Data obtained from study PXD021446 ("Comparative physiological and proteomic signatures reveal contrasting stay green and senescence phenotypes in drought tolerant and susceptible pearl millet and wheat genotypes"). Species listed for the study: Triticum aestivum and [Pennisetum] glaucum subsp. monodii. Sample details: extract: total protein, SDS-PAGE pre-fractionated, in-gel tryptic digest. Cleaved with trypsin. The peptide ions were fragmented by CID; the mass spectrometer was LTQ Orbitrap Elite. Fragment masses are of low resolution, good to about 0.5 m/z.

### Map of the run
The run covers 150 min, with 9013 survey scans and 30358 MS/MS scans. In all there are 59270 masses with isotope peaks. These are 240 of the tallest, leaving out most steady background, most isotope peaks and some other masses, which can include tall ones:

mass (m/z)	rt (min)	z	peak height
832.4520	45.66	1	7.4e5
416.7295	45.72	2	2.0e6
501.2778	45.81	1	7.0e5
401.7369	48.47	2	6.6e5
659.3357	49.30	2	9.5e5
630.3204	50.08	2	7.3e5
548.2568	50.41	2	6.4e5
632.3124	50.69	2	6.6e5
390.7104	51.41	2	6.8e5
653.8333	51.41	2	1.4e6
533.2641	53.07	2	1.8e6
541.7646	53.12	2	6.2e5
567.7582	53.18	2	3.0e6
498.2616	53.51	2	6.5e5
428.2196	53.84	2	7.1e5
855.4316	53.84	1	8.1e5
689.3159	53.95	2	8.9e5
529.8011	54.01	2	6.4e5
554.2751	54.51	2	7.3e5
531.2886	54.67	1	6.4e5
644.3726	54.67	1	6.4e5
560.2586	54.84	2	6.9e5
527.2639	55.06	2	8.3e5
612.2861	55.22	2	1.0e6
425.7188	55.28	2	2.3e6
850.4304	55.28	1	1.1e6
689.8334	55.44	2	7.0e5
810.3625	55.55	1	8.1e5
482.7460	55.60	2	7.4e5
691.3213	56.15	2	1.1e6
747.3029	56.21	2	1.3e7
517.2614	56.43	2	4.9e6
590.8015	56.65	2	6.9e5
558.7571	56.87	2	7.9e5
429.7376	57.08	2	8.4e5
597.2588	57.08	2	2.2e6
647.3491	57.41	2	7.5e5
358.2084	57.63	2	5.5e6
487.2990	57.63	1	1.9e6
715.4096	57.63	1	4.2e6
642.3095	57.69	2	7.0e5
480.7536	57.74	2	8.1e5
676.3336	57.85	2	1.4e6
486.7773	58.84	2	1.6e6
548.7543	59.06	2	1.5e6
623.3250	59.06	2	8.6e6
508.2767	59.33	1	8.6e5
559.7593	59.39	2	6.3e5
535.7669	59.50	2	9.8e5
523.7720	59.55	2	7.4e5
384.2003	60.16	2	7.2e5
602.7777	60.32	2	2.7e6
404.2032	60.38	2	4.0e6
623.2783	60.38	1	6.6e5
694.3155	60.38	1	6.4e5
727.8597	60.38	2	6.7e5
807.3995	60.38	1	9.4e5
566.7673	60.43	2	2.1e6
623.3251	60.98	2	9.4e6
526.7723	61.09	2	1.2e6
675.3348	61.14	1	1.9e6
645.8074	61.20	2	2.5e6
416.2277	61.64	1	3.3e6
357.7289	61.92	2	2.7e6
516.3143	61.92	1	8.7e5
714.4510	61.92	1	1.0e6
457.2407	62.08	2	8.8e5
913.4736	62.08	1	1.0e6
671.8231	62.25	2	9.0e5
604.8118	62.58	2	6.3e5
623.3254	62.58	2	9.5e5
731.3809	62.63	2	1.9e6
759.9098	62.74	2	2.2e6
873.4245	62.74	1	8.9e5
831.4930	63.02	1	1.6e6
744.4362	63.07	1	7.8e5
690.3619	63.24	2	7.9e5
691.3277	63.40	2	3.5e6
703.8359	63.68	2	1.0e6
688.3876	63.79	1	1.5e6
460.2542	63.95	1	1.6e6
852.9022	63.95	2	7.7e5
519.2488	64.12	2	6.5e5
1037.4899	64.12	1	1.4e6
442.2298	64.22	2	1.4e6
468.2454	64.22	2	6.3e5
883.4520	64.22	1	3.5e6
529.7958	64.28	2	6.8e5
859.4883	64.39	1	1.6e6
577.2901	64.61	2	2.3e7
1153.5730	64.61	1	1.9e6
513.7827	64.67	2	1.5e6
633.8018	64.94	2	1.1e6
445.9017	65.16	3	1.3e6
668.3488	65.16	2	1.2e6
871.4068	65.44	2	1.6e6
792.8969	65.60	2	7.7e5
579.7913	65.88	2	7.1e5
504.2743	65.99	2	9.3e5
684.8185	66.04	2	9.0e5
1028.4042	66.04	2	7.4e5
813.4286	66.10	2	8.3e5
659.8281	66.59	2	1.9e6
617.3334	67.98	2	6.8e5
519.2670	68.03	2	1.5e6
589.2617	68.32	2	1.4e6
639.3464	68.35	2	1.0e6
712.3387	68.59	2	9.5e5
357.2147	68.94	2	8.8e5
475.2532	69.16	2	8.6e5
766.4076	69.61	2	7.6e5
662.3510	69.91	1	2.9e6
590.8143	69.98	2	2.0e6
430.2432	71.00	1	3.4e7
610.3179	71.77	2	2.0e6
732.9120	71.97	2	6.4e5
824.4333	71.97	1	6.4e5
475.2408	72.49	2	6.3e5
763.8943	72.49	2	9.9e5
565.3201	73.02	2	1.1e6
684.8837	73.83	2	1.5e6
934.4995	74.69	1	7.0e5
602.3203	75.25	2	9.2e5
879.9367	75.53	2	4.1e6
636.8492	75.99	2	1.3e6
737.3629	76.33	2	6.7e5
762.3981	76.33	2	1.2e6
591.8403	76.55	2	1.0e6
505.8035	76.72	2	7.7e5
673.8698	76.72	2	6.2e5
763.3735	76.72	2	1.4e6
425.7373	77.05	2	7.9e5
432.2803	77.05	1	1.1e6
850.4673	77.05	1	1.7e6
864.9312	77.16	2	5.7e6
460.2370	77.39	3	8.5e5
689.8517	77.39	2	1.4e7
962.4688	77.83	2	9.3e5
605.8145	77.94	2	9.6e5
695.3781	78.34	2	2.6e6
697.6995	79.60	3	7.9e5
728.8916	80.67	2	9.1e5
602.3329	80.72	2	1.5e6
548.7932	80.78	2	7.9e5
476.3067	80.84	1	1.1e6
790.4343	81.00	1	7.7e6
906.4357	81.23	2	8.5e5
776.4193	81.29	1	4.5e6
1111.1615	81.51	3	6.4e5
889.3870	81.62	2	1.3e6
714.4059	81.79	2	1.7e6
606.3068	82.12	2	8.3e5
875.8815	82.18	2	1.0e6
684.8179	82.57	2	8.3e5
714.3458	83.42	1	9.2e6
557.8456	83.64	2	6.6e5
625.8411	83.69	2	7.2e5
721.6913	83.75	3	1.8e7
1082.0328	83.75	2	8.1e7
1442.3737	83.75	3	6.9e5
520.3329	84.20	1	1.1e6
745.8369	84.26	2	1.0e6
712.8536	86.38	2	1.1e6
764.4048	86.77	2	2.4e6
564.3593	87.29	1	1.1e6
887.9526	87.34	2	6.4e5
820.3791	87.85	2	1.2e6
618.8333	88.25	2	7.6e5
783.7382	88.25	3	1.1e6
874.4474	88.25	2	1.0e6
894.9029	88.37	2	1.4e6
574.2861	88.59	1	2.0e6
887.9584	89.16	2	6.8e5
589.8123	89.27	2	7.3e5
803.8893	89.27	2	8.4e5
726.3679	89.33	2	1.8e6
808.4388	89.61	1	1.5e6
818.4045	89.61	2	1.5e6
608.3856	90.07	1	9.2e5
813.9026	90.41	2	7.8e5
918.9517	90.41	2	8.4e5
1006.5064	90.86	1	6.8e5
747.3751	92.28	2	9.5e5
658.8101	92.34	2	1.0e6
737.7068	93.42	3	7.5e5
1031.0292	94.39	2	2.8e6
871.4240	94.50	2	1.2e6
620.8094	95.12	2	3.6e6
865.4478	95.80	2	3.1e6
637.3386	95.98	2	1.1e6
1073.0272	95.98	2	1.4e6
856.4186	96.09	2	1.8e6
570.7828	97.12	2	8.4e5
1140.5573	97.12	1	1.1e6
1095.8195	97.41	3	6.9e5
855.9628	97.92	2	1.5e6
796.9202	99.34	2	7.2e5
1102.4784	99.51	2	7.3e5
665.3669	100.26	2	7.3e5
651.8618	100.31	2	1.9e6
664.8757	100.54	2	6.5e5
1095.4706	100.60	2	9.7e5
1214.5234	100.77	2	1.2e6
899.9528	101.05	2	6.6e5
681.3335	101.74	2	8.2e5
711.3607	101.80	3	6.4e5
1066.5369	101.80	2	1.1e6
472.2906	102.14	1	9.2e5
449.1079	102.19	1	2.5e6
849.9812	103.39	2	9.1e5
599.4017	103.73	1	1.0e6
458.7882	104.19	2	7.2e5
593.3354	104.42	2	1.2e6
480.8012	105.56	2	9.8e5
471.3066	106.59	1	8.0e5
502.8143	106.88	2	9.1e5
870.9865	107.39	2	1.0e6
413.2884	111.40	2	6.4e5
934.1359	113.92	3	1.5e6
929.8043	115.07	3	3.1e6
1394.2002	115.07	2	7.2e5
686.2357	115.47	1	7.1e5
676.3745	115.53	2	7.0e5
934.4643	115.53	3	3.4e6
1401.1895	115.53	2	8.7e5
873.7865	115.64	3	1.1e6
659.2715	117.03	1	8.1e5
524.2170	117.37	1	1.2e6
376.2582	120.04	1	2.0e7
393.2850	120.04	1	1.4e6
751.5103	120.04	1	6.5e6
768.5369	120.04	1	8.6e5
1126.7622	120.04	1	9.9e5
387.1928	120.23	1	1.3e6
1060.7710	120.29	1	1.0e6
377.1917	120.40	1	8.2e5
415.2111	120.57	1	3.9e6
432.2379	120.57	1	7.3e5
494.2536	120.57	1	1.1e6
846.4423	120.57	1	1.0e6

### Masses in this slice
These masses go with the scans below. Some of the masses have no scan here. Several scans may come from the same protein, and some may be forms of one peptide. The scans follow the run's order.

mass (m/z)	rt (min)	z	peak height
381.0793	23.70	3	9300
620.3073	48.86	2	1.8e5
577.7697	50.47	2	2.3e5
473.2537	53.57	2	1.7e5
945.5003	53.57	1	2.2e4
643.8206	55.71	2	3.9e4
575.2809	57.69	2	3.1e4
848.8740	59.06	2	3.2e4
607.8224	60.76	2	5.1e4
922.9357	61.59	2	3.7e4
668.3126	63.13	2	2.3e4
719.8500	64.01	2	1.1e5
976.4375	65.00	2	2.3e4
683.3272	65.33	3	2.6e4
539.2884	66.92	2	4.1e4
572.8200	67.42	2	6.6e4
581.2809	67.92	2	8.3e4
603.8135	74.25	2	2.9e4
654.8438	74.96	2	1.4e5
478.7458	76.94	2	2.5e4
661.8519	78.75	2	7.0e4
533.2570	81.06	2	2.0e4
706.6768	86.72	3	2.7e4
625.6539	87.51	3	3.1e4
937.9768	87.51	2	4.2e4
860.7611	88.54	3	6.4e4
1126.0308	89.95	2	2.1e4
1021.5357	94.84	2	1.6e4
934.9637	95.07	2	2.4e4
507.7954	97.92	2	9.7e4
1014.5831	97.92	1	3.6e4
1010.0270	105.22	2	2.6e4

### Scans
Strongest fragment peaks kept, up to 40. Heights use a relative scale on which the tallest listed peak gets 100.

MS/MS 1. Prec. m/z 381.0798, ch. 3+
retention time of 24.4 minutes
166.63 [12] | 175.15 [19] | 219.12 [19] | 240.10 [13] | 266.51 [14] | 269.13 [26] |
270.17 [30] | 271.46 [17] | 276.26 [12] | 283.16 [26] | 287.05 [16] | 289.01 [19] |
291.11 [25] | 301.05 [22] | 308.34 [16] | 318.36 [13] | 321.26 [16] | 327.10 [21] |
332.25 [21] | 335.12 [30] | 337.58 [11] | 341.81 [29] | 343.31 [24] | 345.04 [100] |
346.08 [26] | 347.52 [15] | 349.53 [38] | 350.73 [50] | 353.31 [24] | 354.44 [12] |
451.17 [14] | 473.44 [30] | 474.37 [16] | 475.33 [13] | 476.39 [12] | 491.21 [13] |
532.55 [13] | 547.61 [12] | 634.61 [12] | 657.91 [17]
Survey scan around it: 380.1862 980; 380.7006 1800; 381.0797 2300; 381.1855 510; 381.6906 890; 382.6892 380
Top hit: not identified

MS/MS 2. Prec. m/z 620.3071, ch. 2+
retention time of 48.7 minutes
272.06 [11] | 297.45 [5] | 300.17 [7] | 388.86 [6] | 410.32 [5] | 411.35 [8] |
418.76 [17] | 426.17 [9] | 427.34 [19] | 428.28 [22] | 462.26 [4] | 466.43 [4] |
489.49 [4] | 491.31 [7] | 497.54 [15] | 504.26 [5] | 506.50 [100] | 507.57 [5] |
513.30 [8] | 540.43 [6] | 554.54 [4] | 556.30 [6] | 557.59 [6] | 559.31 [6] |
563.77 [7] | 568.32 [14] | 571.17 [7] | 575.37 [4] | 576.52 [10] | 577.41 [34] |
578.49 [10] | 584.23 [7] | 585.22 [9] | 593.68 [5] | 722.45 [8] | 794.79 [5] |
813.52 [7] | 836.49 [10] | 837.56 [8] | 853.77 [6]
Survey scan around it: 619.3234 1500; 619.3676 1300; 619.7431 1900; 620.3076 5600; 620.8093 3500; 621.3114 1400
Top hit: [+42.0106]-ADASPQAERPR, 0.85; alternatively other, 0.15
From: Stress-related protein (LOC123187547, A0A3B6ATG5, Triticum aestivum)
Fragment matches:
272.06: y2+ or a3+
300.17: b3+
410.32: y3-H2O+
411.35: y3-NH3+
427.34: y7++
428.28: y3+
497.54: y9-H2O++
506.50: y9++
563.77: y10++
836.49: y7-NH3+

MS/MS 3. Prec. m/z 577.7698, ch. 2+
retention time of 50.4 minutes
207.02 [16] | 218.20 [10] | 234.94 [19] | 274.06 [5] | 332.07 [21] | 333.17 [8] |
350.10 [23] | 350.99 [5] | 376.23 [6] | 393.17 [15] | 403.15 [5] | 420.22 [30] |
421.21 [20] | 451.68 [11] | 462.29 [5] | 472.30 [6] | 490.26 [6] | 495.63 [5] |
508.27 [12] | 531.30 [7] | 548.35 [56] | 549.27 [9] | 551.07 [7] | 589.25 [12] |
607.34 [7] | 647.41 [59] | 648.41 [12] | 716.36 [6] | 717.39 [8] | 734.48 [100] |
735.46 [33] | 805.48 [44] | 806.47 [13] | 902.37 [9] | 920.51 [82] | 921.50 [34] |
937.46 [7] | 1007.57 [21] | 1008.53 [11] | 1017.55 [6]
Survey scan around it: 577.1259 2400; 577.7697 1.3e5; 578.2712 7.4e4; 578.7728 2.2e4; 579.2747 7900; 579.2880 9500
Top hit: FSDASVQSDAK, 0.99
From: Uncharacterized protein (CFC21_041154, A0A9R1FHS5, Triticum aestivum)
Fragment matches:
218.20: y2+
332.07: b3-H2O+
350.10: b3+
350.99: b3+ 13C
393.17: a4+
420.22: y4+
421.21: b4+
490.26: b5-H2O+
508.27: b5+
531.30: y5-NH3+
548.35: y5+
549.27: y5+ 13C
589.25: b6-H2O+
607.34: b6+
647.41: y6+
648.41: y6+ 13C
716.36: y7-H2O+
734.48: y7+
805.48: y8+
806.47: y8+ 13C
920.51: y9+
921.50: y9+ 13C
937.46: b9+
1007.57: y10+
1008.53: b10+

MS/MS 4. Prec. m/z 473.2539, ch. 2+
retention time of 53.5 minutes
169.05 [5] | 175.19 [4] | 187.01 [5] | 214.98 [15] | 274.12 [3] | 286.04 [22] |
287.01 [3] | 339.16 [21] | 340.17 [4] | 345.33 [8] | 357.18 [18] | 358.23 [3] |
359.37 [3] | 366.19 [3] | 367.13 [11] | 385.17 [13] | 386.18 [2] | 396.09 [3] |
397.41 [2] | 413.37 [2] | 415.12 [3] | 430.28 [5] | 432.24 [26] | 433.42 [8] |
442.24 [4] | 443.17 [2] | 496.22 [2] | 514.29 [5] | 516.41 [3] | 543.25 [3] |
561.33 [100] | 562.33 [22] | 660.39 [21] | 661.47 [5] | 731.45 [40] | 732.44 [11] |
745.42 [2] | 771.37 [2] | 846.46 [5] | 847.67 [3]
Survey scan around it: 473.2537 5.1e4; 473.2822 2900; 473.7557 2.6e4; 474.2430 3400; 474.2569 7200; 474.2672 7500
Top hit: VDAVESAVR, 0.99
From: Stress-related protein (LOC123187547, A0A3B6ATG5, Triticum aestivum)
Fragment matches:
175.19: y1+
214.98: b2+
274.12: y2+
286.04: b3+
345.33: y3+
357.18: y7-H2O++ or a4+
366.19: y7++
367.13: b4-H2O+
385.17: b4+
386.18: b4+ 13C
432.24: y4+
433.42: y4+ 13C
496.22: b5-H2O+
514.29: b5+
543.25: y5-H2O+
561.33: y5+
562.33: y5+ 13C
660.39: y6+
661.47: y6+ 13C
731.45: y7+
732.44: y7+ 13C
771.37: b8+
846.46: y8+

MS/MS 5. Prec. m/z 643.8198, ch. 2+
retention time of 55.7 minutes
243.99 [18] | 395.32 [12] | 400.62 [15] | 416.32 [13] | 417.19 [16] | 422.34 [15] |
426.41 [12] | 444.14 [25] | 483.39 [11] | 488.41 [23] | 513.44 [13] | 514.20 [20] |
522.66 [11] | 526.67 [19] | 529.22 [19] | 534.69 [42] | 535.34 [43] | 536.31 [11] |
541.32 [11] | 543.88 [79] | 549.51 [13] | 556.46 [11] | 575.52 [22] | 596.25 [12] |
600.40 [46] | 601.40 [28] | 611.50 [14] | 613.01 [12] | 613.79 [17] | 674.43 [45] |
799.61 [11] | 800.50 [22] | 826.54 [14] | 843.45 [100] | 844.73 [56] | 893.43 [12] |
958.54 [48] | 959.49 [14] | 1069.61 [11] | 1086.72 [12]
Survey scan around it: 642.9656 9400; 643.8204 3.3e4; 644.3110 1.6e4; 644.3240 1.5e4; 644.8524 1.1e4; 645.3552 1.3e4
Top hit: SIQDPEEAAK[+43.0058]R, 0.75; alternatively other, 0.25
From: protein-serine/threonine phosphatase (CAMPLR22A2D_LOCUS4970, A0A7H4LP00, Triticum aestivum), if the peptide is right
Fragment matches:
416.32: a4+
417.19: y3+
422.34: y7++
444.14: b4+
488.41: y4+
541.32: b5+
543.88: y9++
600.40: y10++
843.45: y7+
958.54: y8+
959.49: y8+ 13C
1086.72: y9+

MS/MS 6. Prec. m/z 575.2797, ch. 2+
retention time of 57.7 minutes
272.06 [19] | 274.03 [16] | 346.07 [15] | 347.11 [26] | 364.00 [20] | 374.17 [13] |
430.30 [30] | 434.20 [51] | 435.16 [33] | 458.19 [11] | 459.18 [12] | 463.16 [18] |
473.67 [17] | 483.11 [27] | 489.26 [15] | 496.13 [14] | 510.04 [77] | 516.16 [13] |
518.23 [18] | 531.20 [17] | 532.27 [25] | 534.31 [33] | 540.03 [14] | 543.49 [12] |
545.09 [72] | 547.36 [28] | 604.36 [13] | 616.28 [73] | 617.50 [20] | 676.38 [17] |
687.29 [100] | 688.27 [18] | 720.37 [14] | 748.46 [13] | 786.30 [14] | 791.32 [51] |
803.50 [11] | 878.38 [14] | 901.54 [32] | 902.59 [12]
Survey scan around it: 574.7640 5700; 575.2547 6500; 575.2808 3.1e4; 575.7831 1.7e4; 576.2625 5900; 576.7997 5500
Top hit: FTDVAADGTPR, 0.99
From: Chloride conductance regulatory protein ICln (CFC21_051616, A0A9R1K5S2, Triticum aestivum)
Fragment matches:
272.06: y2+
346.07: b3-H2O+
364.00: b3+
430.30: y4+
463.16: b4+
516.16: b5-H2O+
534.31: b5+
545.09: y5+
616.28: y6+
687.29: y7+
688.27: y7+ 13C
720.37: b7+
786.30: y8+
878.38: b9+
901.54: y9+
902.59: y9+ 13C

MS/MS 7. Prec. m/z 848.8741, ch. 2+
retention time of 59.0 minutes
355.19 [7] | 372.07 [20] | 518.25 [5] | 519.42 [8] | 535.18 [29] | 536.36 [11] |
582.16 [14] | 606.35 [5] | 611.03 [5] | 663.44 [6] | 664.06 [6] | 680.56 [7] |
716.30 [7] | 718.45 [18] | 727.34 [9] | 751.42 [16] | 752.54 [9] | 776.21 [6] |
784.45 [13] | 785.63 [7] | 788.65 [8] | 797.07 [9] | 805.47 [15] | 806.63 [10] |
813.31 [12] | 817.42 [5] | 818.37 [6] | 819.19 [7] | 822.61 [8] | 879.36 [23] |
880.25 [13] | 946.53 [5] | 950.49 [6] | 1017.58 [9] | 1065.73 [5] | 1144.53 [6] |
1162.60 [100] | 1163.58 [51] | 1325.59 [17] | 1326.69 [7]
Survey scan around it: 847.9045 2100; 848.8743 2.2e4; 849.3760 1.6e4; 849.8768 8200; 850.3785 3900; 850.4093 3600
Top hit: DQQYPDAGAADTTTSR, 0.99
From: Cysteine-rich transmembrane CYSTM domain-containing protein (CFC21_103743, A0A9R1N6P2, Triticum aestivum)
Fragment matches:
355.19: b3-NH3+
372.07: b3+
518.25: b4-NH3+
535.18: b4+
536.36: b4+ 13C
582.16: y12++
680.56: y6+
718.45: y14-H2O++
727.34: y14++
751.42: y7+
752.54: y7+ 13C
805.47: y8-NH3+
818.37: b7+
822.61: y8+
879.36: y9+
880.25: y9+ 13C
946.53: b9+
950.49: y10+
1017.58: b10+
1144.53: y12-H2O+
1162.60: y12+
1163.58: y12+ 13C
1325.59: y13+
1326.69: y13+ 13C

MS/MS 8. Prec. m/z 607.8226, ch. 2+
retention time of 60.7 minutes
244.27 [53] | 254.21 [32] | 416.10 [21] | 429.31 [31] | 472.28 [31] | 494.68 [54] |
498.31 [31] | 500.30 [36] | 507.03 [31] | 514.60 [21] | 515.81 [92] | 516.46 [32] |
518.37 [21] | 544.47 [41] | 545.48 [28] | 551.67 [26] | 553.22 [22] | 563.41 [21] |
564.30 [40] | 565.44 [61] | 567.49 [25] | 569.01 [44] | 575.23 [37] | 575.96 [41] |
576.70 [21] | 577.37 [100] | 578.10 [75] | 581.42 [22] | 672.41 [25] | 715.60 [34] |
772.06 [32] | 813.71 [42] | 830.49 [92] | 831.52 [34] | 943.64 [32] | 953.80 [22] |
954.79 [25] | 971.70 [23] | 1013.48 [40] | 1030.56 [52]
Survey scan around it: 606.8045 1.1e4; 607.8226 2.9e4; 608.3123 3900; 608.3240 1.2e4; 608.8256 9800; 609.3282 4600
Top hit: ALSIDK[+43.0058]DNAPK, 0.90
From: 3-hydroxyisobutyryl-CoA hydrolase (LOC123070795, A0A9R1JV34, Triticum aestivum)
Fragment matches:
244.27: y2+ or a3+
254.21: b3-H2O+
416.10: y7++
429.31: y4+
500.30: b5+
515.81: y9++
544.47: y5+
563.41: y10-H2O++
715.60: y6+
830.49: y7+
831.52: y7+ 13C
943.64: y8+
971.70: b9+
1030.56: y9+

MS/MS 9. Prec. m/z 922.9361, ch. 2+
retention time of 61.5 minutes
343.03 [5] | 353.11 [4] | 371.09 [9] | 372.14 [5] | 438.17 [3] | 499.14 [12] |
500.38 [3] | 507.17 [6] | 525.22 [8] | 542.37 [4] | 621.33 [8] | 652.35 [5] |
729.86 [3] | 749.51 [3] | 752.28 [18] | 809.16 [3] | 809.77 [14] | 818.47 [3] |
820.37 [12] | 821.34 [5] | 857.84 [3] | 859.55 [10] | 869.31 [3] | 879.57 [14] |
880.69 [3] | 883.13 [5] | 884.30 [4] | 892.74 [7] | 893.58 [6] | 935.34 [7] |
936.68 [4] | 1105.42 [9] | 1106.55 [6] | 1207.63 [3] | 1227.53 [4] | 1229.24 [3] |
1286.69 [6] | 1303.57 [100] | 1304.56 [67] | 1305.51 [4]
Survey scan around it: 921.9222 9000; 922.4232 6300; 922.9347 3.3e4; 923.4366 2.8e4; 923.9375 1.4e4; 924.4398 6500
Top hit: SPDAK[+43.0058]PTGLDAQTSEER, 0.55; alternatively [+43.0058]-SPDAKPTGLDAQTSEER, 0.30
From: Stress-related protein (LOC123187547, A0A3B6ATG5, Triticum aestivum)
Fragment matches for the first candidate:
343.03: a4+
353.11: b4-H2O+
371.09: b4+
525.22: b5-NH3+
652.35: y12++
820.37: y7+
821.34: y7+ 13C
879.57: y16++
935.34: y8+
1105.42: y10+
1106.55: y10+ 13C
1207.63: b12-NH3+
1303.57: y12+
1304.56: y12+ 13C

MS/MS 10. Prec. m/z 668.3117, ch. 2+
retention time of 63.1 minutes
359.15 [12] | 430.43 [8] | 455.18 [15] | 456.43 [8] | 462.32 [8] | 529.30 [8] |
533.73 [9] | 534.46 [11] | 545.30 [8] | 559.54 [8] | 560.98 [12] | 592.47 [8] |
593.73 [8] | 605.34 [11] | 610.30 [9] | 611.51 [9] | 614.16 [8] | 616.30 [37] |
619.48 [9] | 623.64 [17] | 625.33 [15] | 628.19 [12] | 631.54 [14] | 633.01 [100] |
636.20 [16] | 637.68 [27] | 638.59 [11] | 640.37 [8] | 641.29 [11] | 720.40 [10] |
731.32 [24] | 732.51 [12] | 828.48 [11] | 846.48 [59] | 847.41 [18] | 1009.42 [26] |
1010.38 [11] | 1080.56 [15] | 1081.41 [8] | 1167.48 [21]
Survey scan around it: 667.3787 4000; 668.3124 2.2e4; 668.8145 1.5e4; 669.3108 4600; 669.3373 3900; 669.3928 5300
Top hit: APSAYDDGEAALR, 0.99
From: Alpha/beta hydrolase fold-3 domain-containing protein (CFC21_016084, A0A9R1DXJ1, Triticum aestivum)
Fragment matches:
359.15: y3+
430.43: y4+
462.32: a5+
605.34: b6+
616.30: y6+
633.01: y12++
720.40: b7+
731.32: y7+
732.51: y7+ 13C
846.48: y8+
847.41: y8+ 13C
1009.42: y9+
1010.38: y9+ 13C
1080.56: y10+
1081.41: y10+ 13C
1167.48: y11+

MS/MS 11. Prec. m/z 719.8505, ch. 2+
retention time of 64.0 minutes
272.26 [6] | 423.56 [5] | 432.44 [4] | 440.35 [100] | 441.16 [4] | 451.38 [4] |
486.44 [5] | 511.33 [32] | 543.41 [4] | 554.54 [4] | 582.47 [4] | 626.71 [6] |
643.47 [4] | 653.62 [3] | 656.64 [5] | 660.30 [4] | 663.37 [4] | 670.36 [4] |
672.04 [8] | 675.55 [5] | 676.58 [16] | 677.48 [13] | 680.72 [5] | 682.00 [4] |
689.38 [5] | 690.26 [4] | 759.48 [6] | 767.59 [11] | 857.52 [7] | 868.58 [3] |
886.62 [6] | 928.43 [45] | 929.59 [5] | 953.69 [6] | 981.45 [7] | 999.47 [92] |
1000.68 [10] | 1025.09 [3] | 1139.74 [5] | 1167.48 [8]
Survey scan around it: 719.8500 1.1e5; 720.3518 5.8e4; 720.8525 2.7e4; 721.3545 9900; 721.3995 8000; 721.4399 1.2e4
Top hit: [+42.0106]-ASVDAGEGQAAPAPR, 0.99
From: glycerol-1-phosphatase (CFC21_044525, A0A9R1JXP8, Triticum aestivum)
Fragment matches:
440.35: y4+
441.16: y4+ 13C
486.44: b5+
511.33: y5+
543.41: b6+
582.47: y6+
663.37: y14++
672.04: b7+
767.59: y8+
857.52: b9+
928.43: b10+
929.59: b10+ 13C
953.69: y10+
981.45: b11-H2O+
999.47: b11+
1167.48: b13+

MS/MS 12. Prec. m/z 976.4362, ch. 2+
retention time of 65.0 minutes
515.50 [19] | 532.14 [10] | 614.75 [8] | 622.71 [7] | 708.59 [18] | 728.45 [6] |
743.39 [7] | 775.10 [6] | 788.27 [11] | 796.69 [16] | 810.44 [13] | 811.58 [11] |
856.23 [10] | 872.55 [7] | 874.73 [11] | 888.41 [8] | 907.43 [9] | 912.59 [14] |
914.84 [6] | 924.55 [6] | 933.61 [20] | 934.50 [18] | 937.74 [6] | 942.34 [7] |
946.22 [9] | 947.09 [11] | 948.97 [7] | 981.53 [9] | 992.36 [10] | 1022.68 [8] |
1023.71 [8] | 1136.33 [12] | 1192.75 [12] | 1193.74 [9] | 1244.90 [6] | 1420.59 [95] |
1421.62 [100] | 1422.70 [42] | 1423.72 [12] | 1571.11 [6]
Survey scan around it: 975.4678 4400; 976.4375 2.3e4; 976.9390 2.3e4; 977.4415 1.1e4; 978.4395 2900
Top hit: SSDAK[+43.0058]PMGLDAQTSSEER, 0.25; alternatively [+43.0058]-SSDAKPMGLDAQTSSEER, 0.15; alternatively other, 0.60
From: Stress-related protein (LOC123187547, A0A3B6ATG5, Triticum aestivum), if the peptide is right
Fragment matches for the first candidate:
532.14: b5+
622.71: b12++
743.39: b7-NH3+
796.69: y14++
907.43: y8+
912.59: b9-H2O+
1022.68: y9+
1192.75: y11+
1193.74: y11+ 13C
1420.59: y13+
1421.62: y13+ 13C

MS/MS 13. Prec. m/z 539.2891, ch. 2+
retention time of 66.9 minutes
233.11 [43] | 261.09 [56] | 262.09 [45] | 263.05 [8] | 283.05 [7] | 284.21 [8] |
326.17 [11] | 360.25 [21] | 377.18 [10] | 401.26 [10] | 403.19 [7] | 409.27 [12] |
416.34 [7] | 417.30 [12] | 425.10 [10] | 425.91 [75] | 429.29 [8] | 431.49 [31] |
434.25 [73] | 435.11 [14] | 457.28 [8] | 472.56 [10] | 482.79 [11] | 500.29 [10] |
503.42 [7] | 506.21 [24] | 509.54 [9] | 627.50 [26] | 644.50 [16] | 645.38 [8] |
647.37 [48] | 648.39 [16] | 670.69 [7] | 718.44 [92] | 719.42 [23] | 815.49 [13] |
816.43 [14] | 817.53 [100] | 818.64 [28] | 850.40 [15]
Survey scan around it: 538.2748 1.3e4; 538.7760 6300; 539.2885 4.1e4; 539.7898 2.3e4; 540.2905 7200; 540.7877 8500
Top hit: LFVANVGDSR, 0.99
From: protein-serine/threonine phosphatase (CAMPLR22A2D_LOCUS4970, A0A7H4LP00, Triticum aestivum)
Fragment matches:
233.11: a2+
261.09: b2+
360.25: b3+
377.18: y3+
403.19: a4+
409.27: y8++
416.34: y4-H2O+
417.30: y4-NH3+
431.49: b4+
434.25: y4+
435.11: y4+ 13C
482.79: y9++
627.50: b6-NH3+
644.50: b6+
645.38: b6+ 13C
647.37: y6+
648.39: y6+ 13C
718.44: y7+
719.42: y7+ 13C
816.43: b8+
817.53: y8+
818.64: y8+ 13C

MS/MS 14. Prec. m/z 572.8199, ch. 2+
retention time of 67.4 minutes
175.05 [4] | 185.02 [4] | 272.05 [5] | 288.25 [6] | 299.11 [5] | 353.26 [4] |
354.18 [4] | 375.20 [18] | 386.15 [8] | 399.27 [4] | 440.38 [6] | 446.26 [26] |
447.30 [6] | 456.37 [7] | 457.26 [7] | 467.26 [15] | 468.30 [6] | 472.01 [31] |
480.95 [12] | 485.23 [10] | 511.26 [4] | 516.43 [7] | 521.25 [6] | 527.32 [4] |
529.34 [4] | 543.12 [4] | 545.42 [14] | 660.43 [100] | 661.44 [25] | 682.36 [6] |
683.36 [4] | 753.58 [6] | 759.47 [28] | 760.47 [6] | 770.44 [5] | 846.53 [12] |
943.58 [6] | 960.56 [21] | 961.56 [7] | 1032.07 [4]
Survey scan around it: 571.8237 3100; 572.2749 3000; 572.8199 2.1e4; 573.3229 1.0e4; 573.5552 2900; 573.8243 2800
Top hit: LANSVDVASLR, 0.99
From: Cytochrome b-c1 complex subunit Rieske, mitochondrial (CAMPLR22A2D_LOCUS2870, A0A9R1JGT2, Triticum aestivum)
Fragment matches:
175.05: y1+
185.02: b2+
288.25: y2+
299.11: b3+
375.20: y3+
386.15: b4+
446.26: y4+
447.30: y4+ 13C
467.26: b5-H2O+
472.01: y9-H2O++
480.95: y9++
485.23: b5+
516.43: y10++
527.32: y5-H2O+
545.42: y5+
660.43: y6+
661.44: y6+ 13C
682.36: b7-NH3+
759.47: y7+
760.47: y7+ 13C
770.44: b8+
846.53: y8+
943.58: y9-NH3+
960.56: y9+
961.56: y9+ 13C

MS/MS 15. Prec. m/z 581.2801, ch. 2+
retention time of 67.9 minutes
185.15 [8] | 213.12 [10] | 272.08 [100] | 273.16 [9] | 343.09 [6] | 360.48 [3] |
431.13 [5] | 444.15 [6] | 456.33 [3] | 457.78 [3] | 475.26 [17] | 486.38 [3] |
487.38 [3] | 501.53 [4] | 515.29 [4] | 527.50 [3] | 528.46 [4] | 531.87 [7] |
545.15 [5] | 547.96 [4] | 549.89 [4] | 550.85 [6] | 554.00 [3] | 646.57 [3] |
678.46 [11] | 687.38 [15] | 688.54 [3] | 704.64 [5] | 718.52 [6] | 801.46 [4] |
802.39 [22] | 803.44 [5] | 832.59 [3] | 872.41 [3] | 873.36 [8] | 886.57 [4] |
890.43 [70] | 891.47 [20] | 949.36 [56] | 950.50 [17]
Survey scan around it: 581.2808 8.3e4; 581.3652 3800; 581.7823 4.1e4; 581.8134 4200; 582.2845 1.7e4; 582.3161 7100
Top hit: VLFDENGDPR, 0.99
From: non-specific serine/threonine protein kinase (LOC123181556, A0A3B5ZU48, Triticum aestivum)
Fragment matches:
185.15: a2+
213.12: b2+
272.08: y2+
444.15: y4+
475.26: b4+
531.87: y9++
687.38: y6+
688.54: y6+ 13C
718.52: b6+
802.39: y7+
803.44: y7+ 13C
872.41: b8-H2O+
873.36: b8-NH3+
890.43: b8+
891.47: b8+ 13C
949.36: y8+
950.50: y8+ 13C

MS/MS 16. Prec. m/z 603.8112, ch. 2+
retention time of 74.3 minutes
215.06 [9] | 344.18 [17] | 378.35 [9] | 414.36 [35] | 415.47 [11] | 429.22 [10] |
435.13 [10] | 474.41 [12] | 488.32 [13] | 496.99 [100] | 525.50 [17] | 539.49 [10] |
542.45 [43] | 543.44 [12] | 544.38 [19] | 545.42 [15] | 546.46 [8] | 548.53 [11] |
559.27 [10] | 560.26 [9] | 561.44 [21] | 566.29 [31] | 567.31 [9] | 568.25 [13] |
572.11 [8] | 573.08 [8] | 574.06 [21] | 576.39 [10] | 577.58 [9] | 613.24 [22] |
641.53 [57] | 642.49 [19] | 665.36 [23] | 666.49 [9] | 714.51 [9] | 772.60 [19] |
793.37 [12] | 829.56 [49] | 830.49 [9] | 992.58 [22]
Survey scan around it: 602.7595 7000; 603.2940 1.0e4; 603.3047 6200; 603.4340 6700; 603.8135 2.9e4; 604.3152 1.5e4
Top hit: DVYGMVQPVAK, 0.99
From: Stress-related protein (LOC123187547, A0A3B6ATG5, Triticum aestivum)
Fragment matches:
215.06: b2+
378.35: b3+
414.36: y4+
435.13: b4+
496.99: y9++
542.45: y5+
543.44: y5+ 13C
566.29: b5+
567.31: b5+ 13C
641.53: y6+
642.49: y6+ 13C
665.36: b6+
666.49: b6+ 13C
772.60: y7+
793.37: b7+
829.56: y8+
830.49: y8+ 13C
992.58: y9+

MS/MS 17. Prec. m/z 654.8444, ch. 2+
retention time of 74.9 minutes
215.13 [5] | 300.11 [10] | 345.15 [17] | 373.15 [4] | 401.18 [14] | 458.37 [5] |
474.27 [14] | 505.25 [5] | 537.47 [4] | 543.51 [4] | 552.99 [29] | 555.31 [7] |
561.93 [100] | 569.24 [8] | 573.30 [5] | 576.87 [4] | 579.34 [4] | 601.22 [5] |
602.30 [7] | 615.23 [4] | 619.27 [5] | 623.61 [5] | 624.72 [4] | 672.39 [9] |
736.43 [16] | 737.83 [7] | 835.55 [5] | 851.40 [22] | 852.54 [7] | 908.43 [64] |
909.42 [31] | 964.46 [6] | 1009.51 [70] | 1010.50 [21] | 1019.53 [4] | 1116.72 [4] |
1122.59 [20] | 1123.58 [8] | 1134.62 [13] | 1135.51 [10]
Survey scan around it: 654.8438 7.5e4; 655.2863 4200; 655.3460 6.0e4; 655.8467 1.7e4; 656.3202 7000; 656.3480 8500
Top hit: SVITGDVYEGIR, 0.99
From: 3-hydroxyisobutyryl-CoA hydrolase (LOC123070795, A0A9R1JV34, Triticum aestivum)
Fragment matches:
300.11: b3+
345.15: y3+
373.15: a4+
401.18: b4+
458.37: b5+
474.27: y4+
505.25: y9++
552.99: y10-H2O++
555.31: b6-H2O+
561.93: y10++
573.30: b6+
602.30: y11-H2O++
619.27: y5-H2O+
672.39: b7+
736.43: y6+
835.55: b8+
851.40: y7+
852.54: y7+ 13C
908.43: y8+
909.42: y8+ 13C
964.46: b9+
1009.51: y9+
1010.50: y9+ 13C
1122.59: y10+
1123.58: y10+ 13C
1134.62: b11+
1135.51: b11+ 13C

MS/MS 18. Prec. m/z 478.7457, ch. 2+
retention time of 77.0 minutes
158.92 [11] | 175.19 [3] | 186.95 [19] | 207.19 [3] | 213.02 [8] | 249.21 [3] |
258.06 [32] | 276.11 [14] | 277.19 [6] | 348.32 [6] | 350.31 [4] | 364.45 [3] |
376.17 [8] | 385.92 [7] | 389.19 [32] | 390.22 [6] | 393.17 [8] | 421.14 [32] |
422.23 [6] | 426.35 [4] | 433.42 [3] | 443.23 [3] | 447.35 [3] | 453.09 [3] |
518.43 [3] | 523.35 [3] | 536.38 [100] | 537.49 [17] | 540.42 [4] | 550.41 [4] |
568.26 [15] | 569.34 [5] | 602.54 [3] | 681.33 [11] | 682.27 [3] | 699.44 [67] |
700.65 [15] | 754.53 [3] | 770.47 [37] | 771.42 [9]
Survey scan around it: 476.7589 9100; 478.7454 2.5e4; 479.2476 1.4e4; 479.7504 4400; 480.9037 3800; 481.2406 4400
Top hit: DAAYFLTR, 0.99
From: Peroxidase (LOC123152298, A0A3B6RN77, Triticum aestivum)
Fragment matches:
158.92: a2+
175.19: y1+
186.95: b2+
258.06: b3+
276.11: y2+
350.31: y5++
385.92: y6++
389.19: y3+
390.22: y3+ 13C
393.17: a4+
421.14: b4+
422.23: b4+ 13C
518.43: y4-H2O+
536.38: y4+
537.49: y4+ 13C
568.26: b5+
569.34: b5+ 13C
681.33: b6+
699.44: y5+
770.47: y6+
771.42: y6+ 13C

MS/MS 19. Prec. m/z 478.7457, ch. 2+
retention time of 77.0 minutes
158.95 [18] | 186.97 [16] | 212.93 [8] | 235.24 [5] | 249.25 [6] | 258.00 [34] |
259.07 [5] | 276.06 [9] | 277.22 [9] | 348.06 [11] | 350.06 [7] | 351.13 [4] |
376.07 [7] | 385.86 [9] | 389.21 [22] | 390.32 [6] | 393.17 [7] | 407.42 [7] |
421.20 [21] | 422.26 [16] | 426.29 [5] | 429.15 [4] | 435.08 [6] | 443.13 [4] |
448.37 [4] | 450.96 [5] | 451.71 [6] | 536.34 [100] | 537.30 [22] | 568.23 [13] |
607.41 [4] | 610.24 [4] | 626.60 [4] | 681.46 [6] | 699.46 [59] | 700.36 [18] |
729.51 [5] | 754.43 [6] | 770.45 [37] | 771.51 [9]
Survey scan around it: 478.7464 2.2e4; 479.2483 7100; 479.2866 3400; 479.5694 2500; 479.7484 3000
Same precursor as scan 18 and at about the same time. Recurring here: that scan's b4+, b5+, y2+, y3+, y4+, y5+, y6+ and y6++.
Top hit: DAAYFLTR, 0.99
From: Peroxidase (LOC123152298, A0A3B6RN77, Triticum aestivum)
Fragment matches:
158.95: a2+
186.97: b2+
258.00: b3+
276.06: y2+
385.86: y6++
389.21: y3+
390.32: y3+ 13C
393.17: a4+
421.20: b4+
536.34: y4+
537.30: y4+ 13C
568.23: b5+
699.46: y5+
700.36: y5+ 13C
754.43: a7+
770.45: y6+
771.51: y6+ 13C

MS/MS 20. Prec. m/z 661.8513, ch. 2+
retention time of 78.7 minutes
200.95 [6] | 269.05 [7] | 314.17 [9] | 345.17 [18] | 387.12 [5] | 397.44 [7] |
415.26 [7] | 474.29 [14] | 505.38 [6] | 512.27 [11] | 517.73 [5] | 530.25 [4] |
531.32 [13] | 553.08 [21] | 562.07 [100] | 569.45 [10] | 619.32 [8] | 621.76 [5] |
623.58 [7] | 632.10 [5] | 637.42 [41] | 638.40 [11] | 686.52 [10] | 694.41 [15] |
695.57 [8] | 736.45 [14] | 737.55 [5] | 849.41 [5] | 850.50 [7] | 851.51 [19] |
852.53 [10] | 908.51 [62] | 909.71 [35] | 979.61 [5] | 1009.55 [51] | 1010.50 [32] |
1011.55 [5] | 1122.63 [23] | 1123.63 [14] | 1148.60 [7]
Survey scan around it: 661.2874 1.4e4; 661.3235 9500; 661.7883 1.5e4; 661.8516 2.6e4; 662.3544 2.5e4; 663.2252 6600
Top hit: SIITGDVYEGIR, 0.99
From: a variant or close relative of 3-hydroxyisobutyryl-CoA hydrolase (LOC123070795, A0A9R1JV34, Triticum aestivum)
Fragment matches:
314.17: b3+
345.17: y3+
415.26: b4+
474.29: y4+
505.38: y9++
553.08: y10-H2O++
562.07: y10++
569.45: b6-H2O+
619.32: y5-H2O+
637.42: y5+
638.40: y5+ 13C
686.52: b7+
736.45: y6+
737.55: y6+ 13C
849.41: b8+
851.51: y7+
852.53: y7+ 13C
908.51: y8+
1009.55: y9+
1010.50: y9+ 13C
1122.63: y10+
1123.63: y10+ 13C
1148.60: b11+

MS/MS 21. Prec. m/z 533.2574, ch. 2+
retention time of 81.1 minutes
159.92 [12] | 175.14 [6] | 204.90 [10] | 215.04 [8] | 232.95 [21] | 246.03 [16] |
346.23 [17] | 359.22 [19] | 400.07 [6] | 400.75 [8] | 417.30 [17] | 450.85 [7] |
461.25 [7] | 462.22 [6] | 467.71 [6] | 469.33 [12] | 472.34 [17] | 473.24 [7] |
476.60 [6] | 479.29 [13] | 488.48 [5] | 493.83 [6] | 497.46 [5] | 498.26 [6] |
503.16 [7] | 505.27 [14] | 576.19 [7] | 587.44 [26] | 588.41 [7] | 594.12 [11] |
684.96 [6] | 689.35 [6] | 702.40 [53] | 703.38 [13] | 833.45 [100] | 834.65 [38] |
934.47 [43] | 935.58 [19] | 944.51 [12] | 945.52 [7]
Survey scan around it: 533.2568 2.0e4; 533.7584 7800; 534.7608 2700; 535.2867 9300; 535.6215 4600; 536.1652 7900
Top hit: MTMDDLIAR, 0.99
From: MPN domain-containing protein (LOC123136417, A0A3B6PIV2, Triticum aestivum)
Fragment matches:
175.14: y1+
204.90: a2+
215.04: b2-H2O+
232.95: b2+
246.03: y2+
346.23: b3-H2O+
359.22: y3+
417.30: y7++
461.25: b4-H2O+
467.71: y8++
472.34: y4+
473.24: y4+ 13C
479.29: b4+
576.19: b5-H2O+
587.44: y5+
588.41: y5+ 13C
594.12: b5+
689.35: b6-H2O+
702.40: y6+
703.38: y6+ 13C
833.45: y7+
834.65: y7+ 13C
934.47: y8+
935.58: y8+ 13C

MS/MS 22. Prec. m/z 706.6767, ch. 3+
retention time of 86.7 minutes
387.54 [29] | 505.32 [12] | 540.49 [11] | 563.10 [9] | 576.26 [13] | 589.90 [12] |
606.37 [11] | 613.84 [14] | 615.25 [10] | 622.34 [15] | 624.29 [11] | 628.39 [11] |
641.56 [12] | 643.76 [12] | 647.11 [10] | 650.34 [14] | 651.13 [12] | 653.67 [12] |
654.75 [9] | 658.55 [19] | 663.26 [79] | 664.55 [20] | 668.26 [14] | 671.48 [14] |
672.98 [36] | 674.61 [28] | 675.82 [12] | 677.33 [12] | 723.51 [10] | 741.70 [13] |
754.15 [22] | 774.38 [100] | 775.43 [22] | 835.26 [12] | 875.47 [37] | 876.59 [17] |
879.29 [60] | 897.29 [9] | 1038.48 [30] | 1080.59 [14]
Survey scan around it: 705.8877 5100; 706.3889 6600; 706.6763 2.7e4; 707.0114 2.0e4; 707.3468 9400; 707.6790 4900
Top hit: DGK[+43.0058]SYSTNLAYTPPEYLR, 0.25; alternatively [+43.0058]-DGKSYSTNLAYTPPEYLR, 0.10; alternatively other, 0.65
From: non-specific serine/threonine protein kinase (LOC123181556, A0A3B5ZU48, Triticum aestivum), if the peptide is right
Fragment matches for the first candidate:
505.32: b9++
576.26: b5-H2O+
622.34: b11++
663.26: b6-H2O+
672.98: b12++
677.33: y5+
774.38: y6+
775.43: y6+ 13C
875.47: y7+
876.59: y7+ 13C
879.29: b8-NH3+
1038.48: y8+
1080.59: b10+

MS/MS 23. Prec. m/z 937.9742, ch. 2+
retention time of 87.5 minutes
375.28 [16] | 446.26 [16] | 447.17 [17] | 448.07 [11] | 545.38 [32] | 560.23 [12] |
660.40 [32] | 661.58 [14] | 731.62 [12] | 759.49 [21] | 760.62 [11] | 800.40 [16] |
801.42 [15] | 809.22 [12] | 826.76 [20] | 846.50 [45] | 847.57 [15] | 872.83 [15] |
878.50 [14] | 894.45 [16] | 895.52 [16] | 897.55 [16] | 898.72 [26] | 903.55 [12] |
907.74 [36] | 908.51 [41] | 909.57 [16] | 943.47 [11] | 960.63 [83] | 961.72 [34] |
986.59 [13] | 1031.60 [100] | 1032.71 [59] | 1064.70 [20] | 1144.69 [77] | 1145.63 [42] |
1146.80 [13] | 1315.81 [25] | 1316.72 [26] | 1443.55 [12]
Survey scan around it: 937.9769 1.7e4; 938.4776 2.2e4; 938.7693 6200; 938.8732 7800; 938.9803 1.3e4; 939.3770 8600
Relative to scan 14, the neutral mass is about 730.31 Da heavier. Shared peaks include scan 14's y3+, y4+, y5+, y6+, y7+, y8+ and y9+.
Top hit: TDDDIK[+43.0058]LANSVDVASLR, 0.90
From: Cytochrome b-c1 complex subunit Rieske, mitochondrial (CAMPLR22A2D_LOCUS2870, A0A9R1JGT2, Triticum aestivum)
Fragment matches:
375.28: y3+
446.26: y4+
447.17: b4+
545.38: y5+
560.23: b5+
660.40: y6+
661.58: y6+ 13C
759.49: y7+
760.62: y7+ 13C
846.50: y8+
847.57: y8+ 13C
878.50: y16-H2O++
897.55: b8-H2O+
943.47: y9-NH3+
960.63: y9+
961.72: y9+ 13C
1031.60: y10+
1032.71: y10+ 13C
1144.69: y11+
1145.63: y11+ 13C
1315.81: y12+
1316.72: y12+ 13C

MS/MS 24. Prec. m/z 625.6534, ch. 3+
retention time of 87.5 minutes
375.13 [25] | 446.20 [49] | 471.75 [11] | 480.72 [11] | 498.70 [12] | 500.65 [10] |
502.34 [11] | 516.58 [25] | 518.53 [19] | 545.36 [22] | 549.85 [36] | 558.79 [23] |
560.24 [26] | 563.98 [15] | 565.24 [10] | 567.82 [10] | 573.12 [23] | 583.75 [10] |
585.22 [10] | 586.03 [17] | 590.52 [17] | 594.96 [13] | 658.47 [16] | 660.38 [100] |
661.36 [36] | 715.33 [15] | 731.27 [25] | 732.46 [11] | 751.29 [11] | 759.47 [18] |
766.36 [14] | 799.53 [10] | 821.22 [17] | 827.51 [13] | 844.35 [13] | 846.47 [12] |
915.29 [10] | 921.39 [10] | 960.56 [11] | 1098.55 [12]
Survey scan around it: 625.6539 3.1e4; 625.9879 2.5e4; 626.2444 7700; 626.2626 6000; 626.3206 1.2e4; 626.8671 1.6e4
Same neutral mass as scan 23, in a different charge state and at about the same time. Recurring here: that scan's b5+, y3+, y4+, y5+, y6+, y7+, y8+ and y9+.
Top hit: TDDDIK[+43.0058]LANSVDVASLR, 0.85; alternatively other, 0.15
From: Cytochrome b-c1 complex subunit Rieske, mitochondrial (CAMPLR22A2D_LOCUS2870, A0A9R1JGT2, Triticum aestivum)
Fragment matches:
375.13: y3+
446.20: y4+
480.72: y9++
516.58: y10++
545.36: y5+
549.85: b10-H2O++
558.79: b10++
560.24: b5+
563.98: y11-H2O++
573.12: y11++
658.47: y12++
660.38: y6+
661.36: y6+ 13C
715.33: b13++ or y13++
731.27: b6+
732.46: b6+ 13C
759.47: y7+
844.35: b7+
846.47: y8+
960.56: y9+
1098.55: b10-H2O+

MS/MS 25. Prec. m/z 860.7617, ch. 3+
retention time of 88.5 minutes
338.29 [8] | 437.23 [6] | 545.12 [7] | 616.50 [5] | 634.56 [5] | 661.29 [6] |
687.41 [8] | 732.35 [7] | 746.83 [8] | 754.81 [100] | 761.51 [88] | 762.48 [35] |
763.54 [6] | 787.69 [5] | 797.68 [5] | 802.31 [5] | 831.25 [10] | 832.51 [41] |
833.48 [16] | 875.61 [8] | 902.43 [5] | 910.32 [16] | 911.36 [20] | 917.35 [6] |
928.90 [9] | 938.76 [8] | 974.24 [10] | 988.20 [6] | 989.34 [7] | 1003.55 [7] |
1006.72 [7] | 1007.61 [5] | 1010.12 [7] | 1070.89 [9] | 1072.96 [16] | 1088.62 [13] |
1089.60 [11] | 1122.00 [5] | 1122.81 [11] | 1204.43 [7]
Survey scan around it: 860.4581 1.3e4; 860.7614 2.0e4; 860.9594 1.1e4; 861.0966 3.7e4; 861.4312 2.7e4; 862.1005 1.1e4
Top hit: AATDGFAAGNIVSESGEK[+43.0058]APNLVYR, 0.40; alternatively other, 0.60
From: non-specific serine/threonine protein kinase (LOC123181556, A0A3B5ZU48, Triticum aestivum), if the peptide is right
Fragment matches:
338.29: y2+
437.23: y3+
746.83: y13++
761.51: y6+
832.51: y7+
833.48: y7+ 13C
910.32: y16++ or b19++
938.76: y17++
974.24: y18++
1003.55: y8+
1072.96: b22++
1088.62: b12+
1089.60: b12+ 13C
1122.00: b23++

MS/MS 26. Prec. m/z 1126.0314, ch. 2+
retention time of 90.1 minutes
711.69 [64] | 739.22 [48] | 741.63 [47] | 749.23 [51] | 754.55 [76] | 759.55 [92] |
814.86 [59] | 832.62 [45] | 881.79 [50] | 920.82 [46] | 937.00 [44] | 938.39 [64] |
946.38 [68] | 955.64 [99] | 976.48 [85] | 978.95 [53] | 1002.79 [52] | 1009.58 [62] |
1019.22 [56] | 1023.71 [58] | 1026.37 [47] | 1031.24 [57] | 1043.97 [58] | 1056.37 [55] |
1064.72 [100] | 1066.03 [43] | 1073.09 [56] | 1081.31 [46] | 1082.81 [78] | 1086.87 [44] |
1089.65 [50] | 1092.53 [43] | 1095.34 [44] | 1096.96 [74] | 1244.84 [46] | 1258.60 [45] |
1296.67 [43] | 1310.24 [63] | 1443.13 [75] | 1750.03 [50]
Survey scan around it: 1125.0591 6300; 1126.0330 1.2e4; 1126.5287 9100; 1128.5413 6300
Top hit: none found

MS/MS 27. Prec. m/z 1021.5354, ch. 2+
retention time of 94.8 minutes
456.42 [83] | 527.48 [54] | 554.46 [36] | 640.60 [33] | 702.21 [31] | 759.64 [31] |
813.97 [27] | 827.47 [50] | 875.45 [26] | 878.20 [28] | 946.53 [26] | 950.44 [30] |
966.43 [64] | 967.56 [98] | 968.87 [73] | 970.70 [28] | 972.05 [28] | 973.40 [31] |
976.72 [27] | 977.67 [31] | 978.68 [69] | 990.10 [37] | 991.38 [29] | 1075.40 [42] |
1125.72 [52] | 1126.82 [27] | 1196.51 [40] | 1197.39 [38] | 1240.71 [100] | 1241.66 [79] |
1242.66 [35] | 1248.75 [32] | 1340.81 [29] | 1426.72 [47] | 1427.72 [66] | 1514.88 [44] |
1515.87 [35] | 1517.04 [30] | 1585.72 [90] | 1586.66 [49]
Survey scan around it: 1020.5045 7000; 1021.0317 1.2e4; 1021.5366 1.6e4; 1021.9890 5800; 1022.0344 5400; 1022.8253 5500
Top hit: ALDSEVSVDGNQWIAPVLK with an M+1 precursor, 0.98
From: 3-hydroxyisobutyryl-CoA hydrolase (LOC123070795, A0A9R1JV34, Triticum aestivum)
Fragment matches:
456.42: y4+
527.48: y5+
640.60: y6+
702.21: b7+
973.40: b10+
976.72: y18-H2O++
1125.72: y10+
1126.82: y10+ 13C
1240.71: y11+
1241.66: y11+ 13C
1426.72: y13+
1514.88: b14+
1515.87: b14+ 13C
1585.72: b15+
1586.66: b15+ 13C

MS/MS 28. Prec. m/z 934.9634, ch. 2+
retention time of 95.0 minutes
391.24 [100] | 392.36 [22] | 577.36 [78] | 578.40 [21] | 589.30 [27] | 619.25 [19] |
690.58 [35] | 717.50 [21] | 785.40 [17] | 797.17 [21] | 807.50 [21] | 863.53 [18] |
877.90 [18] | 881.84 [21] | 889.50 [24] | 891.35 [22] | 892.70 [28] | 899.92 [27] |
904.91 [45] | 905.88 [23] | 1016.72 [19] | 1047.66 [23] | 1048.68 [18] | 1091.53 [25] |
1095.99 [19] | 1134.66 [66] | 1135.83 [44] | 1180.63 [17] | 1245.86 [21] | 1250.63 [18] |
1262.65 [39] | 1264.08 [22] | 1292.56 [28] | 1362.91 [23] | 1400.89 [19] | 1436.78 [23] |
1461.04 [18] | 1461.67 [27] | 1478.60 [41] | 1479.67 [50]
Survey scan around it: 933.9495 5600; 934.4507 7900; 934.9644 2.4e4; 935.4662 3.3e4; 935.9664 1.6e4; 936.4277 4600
Top hit: FSDASVQSDAK[+43.0058]LWPFK, 0.40; alternatively other, 0.60
From: Uncharacterized protein (CFC21_041154, A0A9R1FHS5, Triticum aestivum), if the peptide is right
Fragment matches:
391.24: y3+
392.36: y3+ 13C
577.36: y4+
578.40: y4+ 13C
589.30: b6-H2O+
690.58: y5+
717.50: b7-H2O+
1047.66: y8+
1048.68: y8+ 13C
1134.66: y9+
1135.83: y9+ 13C
1262.65: y10+
1292.56: b12+
1461.67: b13-NH3+
1478.60: b13+

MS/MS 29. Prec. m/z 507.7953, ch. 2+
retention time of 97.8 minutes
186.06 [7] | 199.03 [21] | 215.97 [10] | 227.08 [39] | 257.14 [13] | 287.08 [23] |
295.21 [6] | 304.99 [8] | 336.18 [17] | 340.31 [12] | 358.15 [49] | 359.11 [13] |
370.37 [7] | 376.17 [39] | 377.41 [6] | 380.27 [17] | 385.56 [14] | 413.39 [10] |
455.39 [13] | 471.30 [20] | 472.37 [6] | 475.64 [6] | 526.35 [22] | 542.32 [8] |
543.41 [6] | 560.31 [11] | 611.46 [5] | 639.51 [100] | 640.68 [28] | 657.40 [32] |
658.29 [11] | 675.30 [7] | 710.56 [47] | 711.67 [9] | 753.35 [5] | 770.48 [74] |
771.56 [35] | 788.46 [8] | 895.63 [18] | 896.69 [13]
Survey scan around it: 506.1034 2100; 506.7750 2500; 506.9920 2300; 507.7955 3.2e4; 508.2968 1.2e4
Top hit: LLIDALAGQT, 0.99
From: MPN domain-containing protein (LOC123136417, A0A3B6PIV2, Triticum aestivum)
Fragment matches:
199.03: a2+
227.08: b2+
287.08: y3-H2O+
304.99: y3+
340.31: b3+
376.17: y4+
455.39: b4+
471.30: y5-H2O+
526.35: b5+
542.32: y6-H2O+
560.31: y6+
611.46: a6+
639.51: b6+
640.68: b6+ 13C
675.30: y7+
710.56: b7+
711.67: b7+ 13C
788.46: y8+
895.63: b9+
896.69: b9+ 13C

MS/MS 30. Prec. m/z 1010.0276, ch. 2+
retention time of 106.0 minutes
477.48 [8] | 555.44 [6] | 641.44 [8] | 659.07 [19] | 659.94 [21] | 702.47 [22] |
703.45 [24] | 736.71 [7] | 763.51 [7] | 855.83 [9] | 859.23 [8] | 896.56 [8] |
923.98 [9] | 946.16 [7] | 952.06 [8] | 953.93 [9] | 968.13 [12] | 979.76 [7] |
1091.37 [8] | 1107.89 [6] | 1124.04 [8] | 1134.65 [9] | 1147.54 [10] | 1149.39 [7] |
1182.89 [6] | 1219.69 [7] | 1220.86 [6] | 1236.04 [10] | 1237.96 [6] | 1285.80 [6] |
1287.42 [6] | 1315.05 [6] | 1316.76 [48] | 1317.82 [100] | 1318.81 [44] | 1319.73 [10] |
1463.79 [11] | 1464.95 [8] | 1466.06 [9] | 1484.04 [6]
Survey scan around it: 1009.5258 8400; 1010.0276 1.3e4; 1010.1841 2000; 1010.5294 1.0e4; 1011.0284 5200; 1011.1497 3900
Top hit: unassigned

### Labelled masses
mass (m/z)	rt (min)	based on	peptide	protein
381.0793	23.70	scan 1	unassigned	-
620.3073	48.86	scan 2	[+42.0106]-ADASPQAERPR	Stress-related protein (A0A3B6ATG5)
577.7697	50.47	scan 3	FSDASVQSDAK	Uncharacterized protein (A0A9R1FHS5)
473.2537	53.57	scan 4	VDAVESAVR	Stress-related protein (A0A3B6ATG5)
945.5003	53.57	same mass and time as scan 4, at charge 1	VDAVESAVR	Stress-related protein (A0A3B6ATG5)
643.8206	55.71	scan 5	SIQDPEEAAK[+43.0058]R (uncertain)	protein-serine/threonine phosphatase (A0A7H4LP00), if the peptide is right
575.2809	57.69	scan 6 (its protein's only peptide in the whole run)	FTDVAADGTPR	Chloride conductance regulatory protein ICln (A0A9R1K5S2) (rests on one peptide)
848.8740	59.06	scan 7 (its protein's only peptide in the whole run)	DQQYPDAGAADTTTSR	Cysteine-rich transmembrane CYSTM domain-containing protein (A0A9R1N6P2) (rests on one peptide)
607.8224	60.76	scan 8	ALSIDK[+43.0058]DNAPK	3-hydroxyisobutyryl-CoA hydrolase (A0A9R1JV34)
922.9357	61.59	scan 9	SPDAK[+43.0058]PTGLDAQTSEER (site uncertain)	Stress-related protein (A0A3B6ATG5)
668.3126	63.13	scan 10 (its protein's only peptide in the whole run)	APSAYDDGEAALR	Alpha/beta hydrolase fold-3 domain-containing protein (A0A9R1DXJ1) (rests on one peptide)
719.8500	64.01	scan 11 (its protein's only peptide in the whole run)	[+42.0106]-ASVDAGEGQAAPAPR	glycerol-1-phosphatase (A0A9R1JXP8) (rests on one peptide)
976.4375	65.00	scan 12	SSDAK[+43.0058]PMGLDAQTSSEER (only a guess)	Stress-related protein (A0A3B6ATG5), if the peptide is right
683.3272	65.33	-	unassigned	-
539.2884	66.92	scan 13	LFVANVGDSR	protein-serine/threonine phosphatase (A0A7H4LP00)
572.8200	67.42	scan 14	LANSVDVASLR	Cytochrome b-c1 complex subunit Rieske, mitochondrial (A0A9R1JGT2)
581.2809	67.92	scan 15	VLFDENGDPR	non-specific serine/threonine protein kinase (A0A3B5ZU48)
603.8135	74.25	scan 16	DVYGMVQPVAK	Stress-related protein (A0A3B6ATG5)
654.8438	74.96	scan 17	SVITGDVYEGIR	3-hydroxyisobutyryl-CoA hydrolase (A0A9R1JV34)
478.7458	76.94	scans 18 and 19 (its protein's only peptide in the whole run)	DAAYFLTR	Peroxidase (A0A3B6RN77) (rests on one peptide)
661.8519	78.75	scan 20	SIITGDVYEGIR	a variant or close relative of 3-hydroxyisobutyryl-CoA hydrolase (A0A9R1JV34)
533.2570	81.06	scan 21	MTMDDLIAR	MPN domain-containing protein (A0A3B6PIV2)
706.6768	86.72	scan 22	DGK[+43.0058]SYSTNLAYTPPEYLR (only a guess)	non-specific serine/threonine protein kinase (A0A3B5ZU48), if the peptide is right
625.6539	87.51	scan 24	TDDDIK[+43.0058]LANSVDVASLR	Cytochrome b-c1 complex subunit Rieske, mitochondrial (A0A9R1JGT2)
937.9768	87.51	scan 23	TDDDIK[+43.0058]LANSVDVASLR	Cytochrome b-c1 complex subunit Rieske, mitochondrial (A0A9R1JGT2)
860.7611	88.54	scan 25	AATDGFAAGNIVSESGEK[+43.0058]APNLVYR (only a guess)	non-specific serine/threonine protein kinase (A0A3B5ZU48), if the peptide is right
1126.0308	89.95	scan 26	unassigned	-
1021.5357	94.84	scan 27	ALDSEVSVDGNQWIAPVLK with an M+1 precursor	3-hydroxyisobutyryl-CoA hydrolase (A0A9R1JV34)
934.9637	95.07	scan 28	FSDASVQSDAK[+43.0058]LWPFK (only a guess)	Uncharacterized protein (A0A9R1FHS5), if the peptide is right
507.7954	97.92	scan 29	LLIDALAGQT	MPN domain-containing protein (A0A3B6PIV2)
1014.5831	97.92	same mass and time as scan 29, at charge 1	LLIDALAGQT	MPN domain-containing protein (A0A3B6PIV2)
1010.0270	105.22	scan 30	unassigned	-

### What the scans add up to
- Scans 2, 4, 9 and 16: 4 peptides of Stress-related protein (LOC123187547, A0A3B6ATG5, Triticum aestivum). These scans cover residues 2-12, 48-56, 132-142 and 237-253 of its 337 residues. Scan 12 may belong here too.
- Scans 8, 17, 20 and 27: 4 peptides of 3-hydroxyisobutyryl-CoA hydrolase (LOC123070795, A0A9R1JV34, Triticum aestivum) or of its close relatives.
- Scans 14, 23 and 24: 2 peptides of Cytochrome b-c1 complex subunit Rieske, mitochondrial (CAMPLR22A2D_LOCUS2870, A0A9R1JGT2, Triticum aestivum). These scans cover residues 179-195 of its 273 residues.
- Scans 21 and 29: 2 peptides of MPN domain-containing protein (LOC123136417, A0A3B6PIV2, Triticum aestivum). These scans cover residues 107-115 and 406-415 of its 415 residues.